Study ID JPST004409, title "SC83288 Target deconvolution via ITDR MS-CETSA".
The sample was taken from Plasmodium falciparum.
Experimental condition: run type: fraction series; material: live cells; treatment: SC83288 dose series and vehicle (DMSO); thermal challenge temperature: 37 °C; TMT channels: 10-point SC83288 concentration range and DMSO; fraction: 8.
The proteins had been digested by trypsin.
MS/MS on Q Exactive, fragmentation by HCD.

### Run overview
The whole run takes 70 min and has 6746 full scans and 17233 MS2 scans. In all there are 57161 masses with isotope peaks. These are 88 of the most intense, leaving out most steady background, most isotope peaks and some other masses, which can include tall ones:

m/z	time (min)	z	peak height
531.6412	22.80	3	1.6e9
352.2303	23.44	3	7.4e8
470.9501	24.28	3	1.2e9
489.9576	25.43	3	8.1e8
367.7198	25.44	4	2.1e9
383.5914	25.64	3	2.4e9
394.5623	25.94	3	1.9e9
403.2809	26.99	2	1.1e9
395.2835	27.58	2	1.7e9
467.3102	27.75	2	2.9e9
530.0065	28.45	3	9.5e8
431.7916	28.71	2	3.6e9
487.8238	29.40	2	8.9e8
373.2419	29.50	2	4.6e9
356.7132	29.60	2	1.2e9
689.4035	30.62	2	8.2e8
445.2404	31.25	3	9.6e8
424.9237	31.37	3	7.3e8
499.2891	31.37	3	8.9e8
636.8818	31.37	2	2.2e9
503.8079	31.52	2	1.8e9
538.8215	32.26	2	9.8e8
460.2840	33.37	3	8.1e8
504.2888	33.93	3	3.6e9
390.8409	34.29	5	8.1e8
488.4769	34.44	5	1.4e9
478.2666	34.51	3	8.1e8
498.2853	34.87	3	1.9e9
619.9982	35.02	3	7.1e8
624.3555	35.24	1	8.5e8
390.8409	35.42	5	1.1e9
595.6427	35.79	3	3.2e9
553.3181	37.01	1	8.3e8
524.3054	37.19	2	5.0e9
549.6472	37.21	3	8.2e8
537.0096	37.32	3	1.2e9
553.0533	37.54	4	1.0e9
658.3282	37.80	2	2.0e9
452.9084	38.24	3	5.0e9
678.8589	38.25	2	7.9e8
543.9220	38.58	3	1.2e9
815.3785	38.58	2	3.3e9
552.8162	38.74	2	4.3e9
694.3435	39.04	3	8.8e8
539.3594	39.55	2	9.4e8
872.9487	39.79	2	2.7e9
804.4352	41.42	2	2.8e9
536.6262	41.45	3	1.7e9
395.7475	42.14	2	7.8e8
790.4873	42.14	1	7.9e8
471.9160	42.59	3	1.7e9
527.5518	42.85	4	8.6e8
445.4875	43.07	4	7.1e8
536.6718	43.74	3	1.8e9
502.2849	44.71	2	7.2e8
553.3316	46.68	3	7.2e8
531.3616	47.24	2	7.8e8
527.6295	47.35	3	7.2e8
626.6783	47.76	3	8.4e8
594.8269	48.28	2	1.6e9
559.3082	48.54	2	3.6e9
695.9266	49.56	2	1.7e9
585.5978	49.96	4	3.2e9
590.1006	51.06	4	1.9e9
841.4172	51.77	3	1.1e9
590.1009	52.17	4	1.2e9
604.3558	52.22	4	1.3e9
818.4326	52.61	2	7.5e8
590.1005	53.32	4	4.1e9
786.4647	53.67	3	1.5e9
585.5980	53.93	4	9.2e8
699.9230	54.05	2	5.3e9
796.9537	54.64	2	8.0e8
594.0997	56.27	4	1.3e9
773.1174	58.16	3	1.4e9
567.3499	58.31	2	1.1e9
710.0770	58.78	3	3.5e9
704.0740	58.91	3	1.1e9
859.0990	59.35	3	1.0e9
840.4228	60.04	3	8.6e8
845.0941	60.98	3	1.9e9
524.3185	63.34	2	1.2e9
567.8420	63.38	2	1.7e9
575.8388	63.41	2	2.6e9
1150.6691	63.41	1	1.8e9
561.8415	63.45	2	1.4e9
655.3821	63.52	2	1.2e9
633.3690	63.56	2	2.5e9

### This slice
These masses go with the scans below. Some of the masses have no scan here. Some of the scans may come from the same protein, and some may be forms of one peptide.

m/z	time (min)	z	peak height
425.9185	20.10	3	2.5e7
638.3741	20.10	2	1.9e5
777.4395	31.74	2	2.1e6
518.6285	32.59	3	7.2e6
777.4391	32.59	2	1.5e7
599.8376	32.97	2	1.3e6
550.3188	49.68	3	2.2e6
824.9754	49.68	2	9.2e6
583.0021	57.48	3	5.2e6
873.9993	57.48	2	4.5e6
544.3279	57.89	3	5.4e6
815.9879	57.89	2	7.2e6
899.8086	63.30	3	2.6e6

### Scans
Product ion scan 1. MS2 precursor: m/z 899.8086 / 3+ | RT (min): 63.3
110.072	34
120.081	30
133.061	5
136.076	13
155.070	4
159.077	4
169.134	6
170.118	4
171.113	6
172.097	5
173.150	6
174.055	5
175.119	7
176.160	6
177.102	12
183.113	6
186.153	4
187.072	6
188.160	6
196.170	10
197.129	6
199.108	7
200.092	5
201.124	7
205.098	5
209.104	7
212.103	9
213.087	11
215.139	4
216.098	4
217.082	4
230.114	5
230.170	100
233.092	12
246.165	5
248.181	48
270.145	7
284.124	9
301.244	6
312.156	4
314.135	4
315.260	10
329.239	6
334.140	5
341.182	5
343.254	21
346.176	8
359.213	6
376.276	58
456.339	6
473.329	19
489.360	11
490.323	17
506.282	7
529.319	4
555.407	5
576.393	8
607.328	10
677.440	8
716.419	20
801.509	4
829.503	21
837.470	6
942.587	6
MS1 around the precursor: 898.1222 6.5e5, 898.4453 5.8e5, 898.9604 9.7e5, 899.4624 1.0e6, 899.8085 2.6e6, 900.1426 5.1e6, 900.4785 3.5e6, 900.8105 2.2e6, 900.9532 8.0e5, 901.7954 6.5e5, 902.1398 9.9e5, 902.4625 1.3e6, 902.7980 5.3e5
Assigned peaks:
* 120.081 = imm. F
* 216.098 = GSA internal
* 230.170 = whole tag
* 315.260 = a1
* 343.254 = b1
* 376.276 = y1
* 489.360 = y2
* 490.323 = b2
* 576.393 = y3
* 677.440 = y4
* 716.419 = b4
* 801.509 = a5
* 829.503 = b5
* 837.470 = y5
* 942.587 = b6
Matches:
#1 (tmt)-IFPELIGGSADLSESN(deam)C(cam)TSLK(tmt) (moderate, 80%)
#2 (tmt)-IFPELIGGSADLSESNC(cam)TSLK(tmt) via the M+1 peak (very weak, 10%)

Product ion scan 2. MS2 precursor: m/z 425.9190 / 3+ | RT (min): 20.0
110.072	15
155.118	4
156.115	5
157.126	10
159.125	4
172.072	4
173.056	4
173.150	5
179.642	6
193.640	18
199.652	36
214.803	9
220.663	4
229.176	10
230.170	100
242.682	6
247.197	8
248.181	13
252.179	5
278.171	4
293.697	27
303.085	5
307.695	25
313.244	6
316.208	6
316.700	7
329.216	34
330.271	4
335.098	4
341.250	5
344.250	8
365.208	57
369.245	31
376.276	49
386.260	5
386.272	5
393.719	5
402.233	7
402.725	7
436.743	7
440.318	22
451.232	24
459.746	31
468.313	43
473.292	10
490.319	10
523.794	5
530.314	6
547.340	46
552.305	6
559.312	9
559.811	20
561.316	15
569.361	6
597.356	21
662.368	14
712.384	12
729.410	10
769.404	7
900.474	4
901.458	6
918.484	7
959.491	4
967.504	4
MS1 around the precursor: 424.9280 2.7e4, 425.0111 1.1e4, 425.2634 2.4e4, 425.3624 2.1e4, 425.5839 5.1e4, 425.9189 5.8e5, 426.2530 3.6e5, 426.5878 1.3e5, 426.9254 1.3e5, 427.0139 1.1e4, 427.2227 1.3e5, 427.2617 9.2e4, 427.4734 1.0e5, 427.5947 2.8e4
Assigned peaks:
* 193.640 = b1^2
* 230.170 = whole tag
* 307.695 = b3^2
* 365.208 = b4^2
* 376.276 = y1
* 386.272 = b1
* 393.719 = b5^2
* 468.313 = b2-17
* 473.292 = y2-17
* 490.319 = y2
* 530.314 = y3-17
* 547.340 = y3
* 597.356 = b3-17
* 662.368 = y4
* 712.384 = b4-17
* 729.410 = b4
* 769.404 = b5-17
* 900.474 = b6
Matches:
#1 (tmt)-RVEDGNK(tmt) (very strong, 98%)

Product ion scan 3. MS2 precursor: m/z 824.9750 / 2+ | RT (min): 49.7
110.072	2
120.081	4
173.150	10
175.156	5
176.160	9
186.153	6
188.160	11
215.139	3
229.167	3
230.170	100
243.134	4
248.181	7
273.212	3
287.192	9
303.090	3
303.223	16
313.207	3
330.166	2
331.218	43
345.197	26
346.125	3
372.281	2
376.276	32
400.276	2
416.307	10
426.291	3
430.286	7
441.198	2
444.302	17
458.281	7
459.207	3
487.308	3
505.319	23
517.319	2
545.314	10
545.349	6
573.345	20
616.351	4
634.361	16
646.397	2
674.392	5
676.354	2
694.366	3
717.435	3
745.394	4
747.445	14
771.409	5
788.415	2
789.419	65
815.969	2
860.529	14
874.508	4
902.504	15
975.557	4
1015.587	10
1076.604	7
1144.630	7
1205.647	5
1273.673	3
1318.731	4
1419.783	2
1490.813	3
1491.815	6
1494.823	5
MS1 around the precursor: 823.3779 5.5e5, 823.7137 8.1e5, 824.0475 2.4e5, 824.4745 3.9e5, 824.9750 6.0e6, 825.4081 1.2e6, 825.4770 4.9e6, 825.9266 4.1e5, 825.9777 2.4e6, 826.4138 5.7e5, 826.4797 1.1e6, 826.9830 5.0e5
Assigned peaks:
* 215.139 = IE-28 internal
* 230.170 = whole tag
* 243.134 = IE internal
* 303.223 = a1
* 330.166 = TDI internal
* 331.218 = b1
* 346.125 = ETD internal
* 376.276 = y1
* 416.307 = a2
* 426.291 = b2-18
* 444.302 = b2
* 459.207 = IETD internal
* 487.308 = y2-18
* 505.319 = y2
* 545.349 = a3
* 573.345 = b3
* 616.351 = y3-18
* 634.361 = y3
* 646.397 = a4
* 674.392 = b4
* 747.445 = y4
* 771.409 = b5-18
* 789.419 = b5
* 815.969 = parent-18^2
* 860.529 = y5
* 874.508 = a6
* 902.504 = b6
* 975.557 = y6
* 1015.587 = b7
* 1076.604 = y7
* 1144.630 = b8
* 1205.647 = y8
* 1273.673 = b9
* 1318.731 = y9
Matches:
#1 (tmt)-TIETDILEEK(tmt) (very strong, 99%)

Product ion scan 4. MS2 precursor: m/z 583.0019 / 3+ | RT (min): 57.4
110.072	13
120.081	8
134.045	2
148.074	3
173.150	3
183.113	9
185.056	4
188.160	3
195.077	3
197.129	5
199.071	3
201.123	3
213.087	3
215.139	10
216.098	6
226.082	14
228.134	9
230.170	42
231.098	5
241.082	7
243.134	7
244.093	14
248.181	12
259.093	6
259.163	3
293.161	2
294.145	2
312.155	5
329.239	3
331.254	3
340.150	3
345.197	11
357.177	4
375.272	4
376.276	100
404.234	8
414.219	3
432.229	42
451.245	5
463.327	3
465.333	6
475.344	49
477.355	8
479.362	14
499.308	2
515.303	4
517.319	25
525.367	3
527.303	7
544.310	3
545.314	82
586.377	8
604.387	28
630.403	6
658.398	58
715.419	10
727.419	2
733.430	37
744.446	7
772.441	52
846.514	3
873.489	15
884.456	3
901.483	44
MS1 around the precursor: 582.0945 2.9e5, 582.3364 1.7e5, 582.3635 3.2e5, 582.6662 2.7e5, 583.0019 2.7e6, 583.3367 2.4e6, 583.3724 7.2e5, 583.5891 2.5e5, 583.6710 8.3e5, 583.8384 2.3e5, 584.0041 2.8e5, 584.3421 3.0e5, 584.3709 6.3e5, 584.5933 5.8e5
Assigned peaks:
* 183.113 = SI-18 internal
* 201.123 = SI internal
* 215.139 = EI-28 internal
* 216.098 = NE-28 internal
* 226.082 = NE-18 internal
* 228.134 = LN internal
* 230.170 = whole tag
* 231.098 = EE-28 internal
* 241.082 = EE-18 internal
* 243.134 = EI internal
* 244.093 = NE internal
* 259.093 = EE internal
* 345.197 = b1
* 357.177 = LNE internal
* 376.276 = y1
* 404.234 = a2
* 414.219 = b2-18
* 432.229 = b2
* 475.344 = y2
* 517.319 = a3
* 527.303 = b3-18
* 545.314 = b3
* 586.377 = y3-18
* 604.387 = y3
* 630.403 = a4
* 658.398 = b4
* 715.419 = y4-18
* 733.430 = y4
* 744.446 = a5
* 772.441 = b5
* 846.514 = y5
* 873.489 = a6
* 884.456 = b6-17
* 901.483 = b6
Matches:
#1 (tmt)-DSILNEIEEVK(tmt) (very strong, 99%)

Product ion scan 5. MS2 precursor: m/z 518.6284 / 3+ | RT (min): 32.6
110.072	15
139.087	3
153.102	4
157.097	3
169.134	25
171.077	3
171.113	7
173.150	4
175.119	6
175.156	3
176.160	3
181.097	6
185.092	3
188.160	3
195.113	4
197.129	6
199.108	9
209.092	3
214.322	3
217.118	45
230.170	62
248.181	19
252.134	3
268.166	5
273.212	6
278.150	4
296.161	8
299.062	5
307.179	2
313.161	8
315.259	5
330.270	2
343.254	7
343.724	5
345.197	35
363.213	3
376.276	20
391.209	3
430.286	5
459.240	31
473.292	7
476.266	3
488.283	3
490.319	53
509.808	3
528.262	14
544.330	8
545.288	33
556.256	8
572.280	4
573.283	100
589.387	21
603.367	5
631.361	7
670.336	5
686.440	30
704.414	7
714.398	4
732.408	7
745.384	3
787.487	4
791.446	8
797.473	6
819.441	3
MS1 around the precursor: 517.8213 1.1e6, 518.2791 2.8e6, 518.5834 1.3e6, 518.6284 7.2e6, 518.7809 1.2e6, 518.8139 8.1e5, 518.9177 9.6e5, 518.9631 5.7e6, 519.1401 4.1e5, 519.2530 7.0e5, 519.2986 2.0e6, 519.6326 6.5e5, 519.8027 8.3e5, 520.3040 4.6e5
Assigned peaks:
* 169.134 = PV-28 internal
* 171.113 = PT-28 internal
* 181.097 = PT-18 internal
* 195.113 = PP internal
* 197.129 = PV internal
* 199.108 = PT internal
* 230.170 = whole tag
* 278.150 = PPT-18 internal
* 296.161 = PPT internal
* 343.724 = y4^2
* 345.197 = b1
* 376.276 = y1
* 459.240 = b2
* 473.292 = y2-17
* 490.319 = y2
* 545.288 = a3
* 556.256 = b3-17
* 573.283 = b3
* 589.387 = y3
* 670.336 = b4
* 686.440 = y4
* 787.487 = y5
Matches:
#1 (tmt)-N(deam)NNPPTPVNK(tmt) (very strong, 98%)

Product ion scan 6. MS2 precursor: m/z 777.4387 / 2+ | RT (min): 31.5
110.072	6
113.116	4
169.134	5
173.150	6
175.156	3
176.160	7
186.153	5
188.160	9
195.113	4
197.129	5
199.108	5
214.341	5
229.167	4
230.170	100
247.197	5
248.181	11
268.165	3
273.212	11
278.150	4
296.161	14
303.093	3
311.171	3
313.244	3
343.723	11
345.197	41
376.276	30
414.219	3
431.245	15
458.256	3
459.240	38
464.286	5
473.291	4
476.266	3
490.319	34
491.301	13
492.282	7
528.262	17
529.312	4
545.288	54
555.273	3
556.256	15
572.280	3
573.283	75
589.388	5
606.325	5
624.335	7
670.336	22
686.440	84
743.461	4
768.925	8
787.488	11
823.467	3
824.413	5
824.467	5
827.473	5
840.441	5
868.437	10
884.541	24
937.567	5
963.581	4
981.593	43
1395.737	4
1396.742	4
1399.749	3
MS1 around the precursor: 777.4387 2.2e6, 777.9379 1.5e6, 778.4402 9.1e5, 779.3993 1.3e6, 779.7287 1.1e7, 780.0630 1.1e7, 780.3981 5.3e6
Same neutral mass as scan 5, at another charge. Recurring here: that scan's b2, b3, b4, y1, y2, y3, y4 and y5.
Assigned peaks:
* 169.134 = PV-28 internal
* 195.113 = PP internal
* 197.129 = PV internal
* 199.108 = PT internal
* 230.170 = whole tag
* 278.150 = PPT-18 internal
* 296.161 = PPT internal
* 311.171 = PVN internal
* 345.197 = b1
* 376.276 = y1
* 431.245 = a2
* 459.240 = b2
* 473.291 = y2-17
* 490.319 = y2
* 491.301 = y7^2
* 492.282 = PPTPV internal
* 545.288 = a3
* 555.273 = b3-18
* 556.256 = b3-17
* 573.283 = b3
* 589.388 = y3
* 606.325 = PPTPVN internal
* 670.336 = b4
* 686.440 = y4
* 768.925 = parent-17^2
* 787.488 = y5
* 840.441 = a6
* 868.437 = b6
* 884.541 = y6
* 963.581 = y7-18
* 981.593 = y7
Matches:
#1 (tmt)-N(deam)NNPPTPVNK(tmt) (very strong, 98%)

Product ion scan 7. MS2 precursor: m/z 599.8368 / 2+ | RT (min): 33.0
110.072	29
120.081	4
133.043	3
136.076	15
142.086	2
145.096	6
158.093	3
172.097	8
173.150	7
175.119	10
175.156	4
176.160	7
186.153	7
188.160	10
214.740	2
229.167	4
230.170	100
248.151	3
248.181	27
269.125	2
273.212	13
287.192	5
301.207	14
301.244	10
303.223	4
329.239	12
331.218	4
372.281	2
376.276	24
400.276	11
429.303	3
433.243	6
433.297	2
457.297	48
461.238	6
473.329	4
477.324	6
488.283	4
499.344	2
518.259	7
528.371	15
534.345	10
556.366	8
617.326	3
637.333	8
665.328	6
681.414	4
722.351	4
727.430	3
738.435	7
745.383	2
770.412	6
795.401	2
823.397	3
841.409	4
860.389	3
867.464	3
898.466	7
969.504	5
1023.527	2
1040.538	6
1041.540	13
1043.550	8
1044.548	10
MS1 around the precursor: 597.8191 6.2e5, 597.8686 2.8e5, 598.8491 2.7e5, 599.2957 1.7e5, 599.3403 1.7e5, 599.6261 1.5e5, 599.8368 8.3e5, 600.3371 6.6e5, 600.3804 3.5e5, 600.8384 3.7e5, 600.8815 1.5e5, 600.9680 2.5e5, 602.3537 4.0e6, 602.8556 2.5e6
Assigned peaks:
* 120.081 = imm. F
* 133.043 = imm. C(cam)
* 230.170 = whole tag
* 273.212 = a1
* 301.207 = b1
* 376.276 = y1
* 433.243 = a2
* 461.238 = b2
* 477.324 = y2
* 518.259 = b3
* 534.345 = y3
* 637.333 = a4
* 665.328 = b4
* 681.414 = y4
* 722.351 = b5
* 738.435 = y5
* 795.401 = a6
* 823.397 = b6
* 898.466 = y6
Matches:
#1 (tmt)-AC(cam)GFGTK(tmt) (very strong, 99%)

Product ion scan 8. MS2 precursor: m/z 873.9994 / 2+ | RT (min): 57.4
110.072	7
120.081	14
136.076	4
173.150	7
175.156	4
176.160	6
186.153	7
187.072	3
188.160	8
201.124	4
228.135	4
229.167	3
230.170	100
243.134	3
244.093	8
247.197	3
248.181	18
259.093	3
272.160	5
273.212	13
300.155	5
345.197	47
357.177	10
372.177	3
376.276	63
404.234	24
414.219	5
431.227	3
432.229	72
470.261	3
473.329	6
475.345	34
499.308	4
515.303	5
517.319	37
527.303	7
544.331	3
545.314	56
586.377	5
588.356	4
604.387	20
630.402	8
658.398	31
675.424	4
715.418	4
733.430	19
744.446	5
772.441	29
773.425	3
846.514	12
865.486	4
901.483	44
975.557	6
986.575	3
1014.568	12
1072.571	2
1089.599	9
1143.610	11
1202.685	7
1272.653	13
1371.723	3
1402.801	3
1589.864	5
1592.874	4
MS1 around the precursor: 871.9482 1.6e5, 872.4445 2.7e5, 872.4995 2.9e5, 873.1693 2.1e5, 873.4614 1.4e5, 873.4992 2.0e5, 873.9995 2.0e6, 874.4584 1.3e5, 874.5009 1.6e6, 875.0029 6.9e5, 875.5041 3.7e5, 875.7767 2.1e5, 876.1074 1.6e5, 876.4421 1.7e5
The same neutral mass as scan 4, in a different charge state and at about the same time. Shared peaks include that scan's b4, b5, b6, y1, y2, y3, y4 and y5.
Assigned peaks:
* 201.124 = SI internal
* 228.135 = LN internal
* 230.170 = whole tag
* 243.134 = EI internal
* 244.093 = NE internal
* 259.093 = EE internal
* 345.197 = b1
* 357.177 = LNE internal
* 372.177 = EIE internal
* 376.276 = y1
* 404.234 = a2
* 414.219 = b2-18
* 432.229 = b2
* 470.261 = ILNE internal
* 475.345 = y2
* 517.319 = a3
* 527.303 = b3-18
* 545.314 = b3
* 586.377 = y3-18
* 604.387 = y3
* 630.402 = a4
* 658.398 = b4
* 715.418 = y4-18
* 733.430 = y4
* 744.446 = a5
* 772.441 = b5
* 846.514 = y5
* 865.486 = parent-17^2
* 901.483 = b6
* 975.557 = y6
* 986.575 = a7
* 1014.568 = b7
* 1072.571 = y7-17
* 1089.599 = y7
* 1143.610 = b8
* 1202.685 = y8
* 1272.653 = b9
* 1371.723 = b10
* 1402.801 = y10
Matches:
#1 (tmt)-DSILNEIEEVK(tmt) (very strong, 99%)

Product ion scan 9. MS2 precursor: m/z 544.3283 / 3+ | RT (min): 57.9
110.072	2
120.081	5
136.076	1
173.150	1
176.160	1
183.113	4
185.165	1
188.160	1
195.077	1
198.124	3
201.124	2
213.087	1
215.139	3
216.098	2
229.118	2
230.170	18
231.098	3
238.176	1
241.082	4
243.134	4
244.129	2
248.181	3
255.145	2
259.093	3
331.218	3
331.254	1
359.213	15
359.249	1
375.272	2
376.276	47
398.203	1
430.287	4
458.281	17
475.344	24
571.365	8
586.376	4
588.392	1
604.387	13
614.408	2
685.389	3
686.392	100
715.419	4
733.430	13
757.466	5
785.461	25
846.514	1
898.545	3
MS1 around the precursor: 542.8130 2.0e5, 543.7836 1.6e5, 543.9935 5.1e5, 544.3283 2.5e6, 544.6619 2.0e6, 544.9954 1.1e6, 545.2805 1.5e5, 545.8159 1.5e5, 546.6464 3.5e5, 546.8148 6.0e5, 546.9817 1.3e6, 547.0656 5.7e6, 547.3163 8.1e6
Assigned peaks:
* 201.124 = ID-28 internal
* 215.139 = IE-28 internal
* 229.118 = ID internal
* 230.170 = whole tag
* 231.098 = EE-28 internal
* 238.176 = y2^2
* 241.082 = EE-18 internal
* 243.134 = IE internal
* 259.093 = EE internal
* 331.218 = a1
* 359.213 = b1
* 359.249 = y1-17
* 376.276 = y1
* 430.287 = a2
* 458.281 = b2
* 475.344 = y2
* 571.365 = b3
* 586.376 = y3-18
* 604.387 = y3
* 686.392 = b4
* 715.419 = y4-18
* 733.430 = y4
* 757.466 = a5
* 785.461 = b5
* 846.514 = y5
* 898.545 = b6
Matches:
#1 (tmt)-EVIDVIEEVK(tmt) (very strong, 99%)

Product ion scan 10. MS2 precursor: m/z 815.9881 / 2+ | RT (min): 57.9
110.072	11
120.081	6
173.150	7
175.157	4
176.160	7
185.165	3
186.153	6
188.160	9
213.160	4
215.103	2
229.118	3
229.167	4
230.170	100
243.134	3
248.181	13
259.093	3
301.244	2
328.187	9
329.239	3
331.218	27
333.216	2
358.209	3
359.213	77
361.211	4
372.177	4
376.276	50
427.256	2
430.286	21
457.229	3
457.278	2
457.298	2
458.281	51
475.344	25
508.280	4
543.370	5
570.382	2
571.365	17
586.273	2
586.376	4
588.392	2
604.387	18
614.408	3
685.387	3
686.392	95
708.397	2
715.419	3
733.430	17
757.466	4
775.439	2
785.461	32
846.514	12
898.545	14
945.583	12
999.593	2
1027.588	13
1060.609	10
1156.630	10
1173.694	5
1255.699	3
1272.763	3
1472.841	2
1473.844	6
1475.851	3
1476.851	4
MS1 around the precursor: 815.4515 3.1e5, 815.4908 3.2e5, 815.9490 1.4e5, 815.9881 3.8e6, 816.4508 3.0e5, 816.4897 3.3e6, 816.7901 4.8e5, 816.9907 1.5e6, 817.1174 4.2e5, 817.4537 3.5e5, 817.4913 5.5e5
The same neutral mass as scan 9, at another charge and at about the same time. The peaks in common include that scan's b4, b5, b6, y1, y2, y3, y4 and y5.
Assigned peaks:
* 185.165 = VI-28 internal
* 213.160 = VI internal
* 215.103 = DV internal
* 229.118 = ID internal
* 230.170 = whole tag
* 243.134 = IE internal
* 259.093 = EE internal
* 328.187 = VID internal
* 331.218 = a1
* 359.213 = b1
* 372.177 = IEE internal
* 376.276 = y1
* 427.256 = VIDV internal
* 430.286 = a2
* 457.229 = DVIE internal
* 458.281 = b2
* 475.344 = y2
* 543.370 = a3
* 571.365 = b3
* 586.376 = y3-18
* 604.387 = y3
* 686.392 = b4
* 715.419 = y4-18
* 733.430 = y4
* 757.466 = a5
* 785.461 = b5
* 846.514 = y5
* 898.545 = b6
* 945.583 = y6
* 999.593 = a7
* 1027.588 = b7
* 1060.609 = y7
* 1156.630 = b8
* 1173.694 = y8
* 1255.699 = b9
* 1272.763 = y9
Matches:
#1 (tmt)-EVIDVIEEVK(tmt) (very strong, 99%)

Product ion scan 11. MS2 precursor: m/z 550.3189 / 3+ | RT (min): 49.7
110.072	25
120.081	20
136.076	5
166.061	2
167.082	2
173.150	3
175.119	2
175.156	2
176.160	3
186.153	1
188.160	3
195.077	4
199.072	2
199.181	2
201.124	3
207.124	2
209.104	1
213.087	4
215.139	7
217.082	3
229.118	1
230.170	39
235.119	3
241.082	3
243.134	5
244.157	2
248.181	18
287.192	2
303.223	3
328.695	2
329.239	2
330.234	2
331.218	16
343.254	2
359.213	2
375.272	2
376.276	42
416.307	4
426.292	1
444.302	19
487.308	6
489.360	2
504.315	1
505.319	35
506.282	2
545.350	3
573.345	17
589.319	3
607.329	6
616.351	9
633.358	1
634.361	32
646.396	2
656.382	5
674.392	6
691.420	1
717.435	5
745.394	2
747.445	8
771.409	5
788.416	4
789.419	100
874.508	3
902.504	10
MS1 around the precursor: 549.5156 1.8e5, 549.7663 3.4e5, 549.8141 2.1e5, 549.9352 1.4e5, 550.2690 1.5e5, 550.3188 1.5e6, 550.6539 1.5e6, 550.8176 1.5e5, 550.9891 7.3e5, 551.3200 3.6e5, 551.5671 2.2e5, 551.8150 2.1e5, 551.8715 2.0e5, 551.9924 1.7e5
Same neutral mass as scan 3, in a different charge state and at about the same time. Shared peaks include that scan's b3, b4, b5, b6, y1, y2, y3 and y4.
Assigned peaks:
* 199.072 = TD-18 internal
* 201.124 = DI-28 internal
* 215.139 = IE-28 internal
* 217.082 = TD internal
* 229.118 = DI internal
* 230.170 = whole tag
* 243.134 = IE internal
* 244.157 = y2-18^2
* 303.223 = a1
* 331.218 = b1
* 376.276 = y1
* 416.307 = a2
* 426.292 = b2-18
* 444.302 = b2
* 487.308 = y2-18
* 505.319 = y2
* 545.350 = a3
* 573.345 = b3
* 616.351 = y3-18
* 634.361 = y3
* 646.396 = a4
* 656.382 = b4-18
* 674.392 = b4
* 747.445 = y4
* 771.409 = b5-18
* 789.419 = b5
* 874.508 = a6
* 902.504 = b6
Matches:
#1 (tmt)-TIETDILEEK(tmt) (very strong, 99%)

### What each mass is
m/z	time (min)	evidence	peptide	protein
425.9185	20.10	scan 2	(tmt)-RVEDGNK(tmt)	transketolase (C6KSV3)
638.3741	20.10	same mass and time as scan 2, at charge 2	(tmt)-RVEDGNK(tmt)	transketolase (C6KSV3)
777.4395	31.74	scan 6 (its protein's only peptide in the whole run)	(tmt)-N(deam)NNPPTPVNK(tmt)	Uncharacterized protein (Q8IB48) (rests on one peptide)
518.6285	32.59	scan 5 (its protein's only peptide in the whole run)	(tmt)-N(deam)NNPPTPVNK(tmt)	Uncharacterized protein (Q8IB48) (rests on one peptide)
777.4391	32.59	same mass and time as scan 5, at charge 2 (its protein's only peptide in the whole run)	(tmt)-N(deam)NNPPTPVNK(tmt)	Uncharacterized protein (Q8IB48) (rests on one peptide)
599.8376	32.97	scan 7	(tmt)-AC(cam)GFGTK(tmt)	transketolase (C6KSV3)
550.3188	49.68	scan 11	(tmt)-TIETDILEEK(tmt)	LSA-3
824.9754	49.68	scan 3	(tmt)-TIETDILEEK(tmt)	LSA-3
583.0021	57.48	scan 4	(tmt)-DSILNEIEEVK(tmt)	LSA-3
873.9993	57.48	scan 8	(tmt)-DSILNEIEEVK(tmt)	LSA-3
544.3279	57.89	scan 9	(tmt)-EVIDVIEEVK(tmt)	LSA-3
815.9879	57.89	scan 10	(tmt)-EVIDVIEEVK(tmt)	LSA-3
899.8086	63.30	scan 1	(tmt)-IFPELIGGSADLSESN(deam)C(cam)TSLK(tmt) (uncertain)	transketolase (C6KSV3)

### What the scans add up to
- Scans 1, 2 and 7: 3 peptides of transketolase (PF3D7_0610800, C6KSV3). These scans cover residues 219-225, 252-258 and 374-394 of its 672 residues.
- Scans 3, 4, 8, 9, 10 and 11: 3 peptides of Circumsporozoite protein (LSA-3, Q9U0P0). These scans cover residues 842-852, 918-927 and 1350-1359 of its 1786 residues.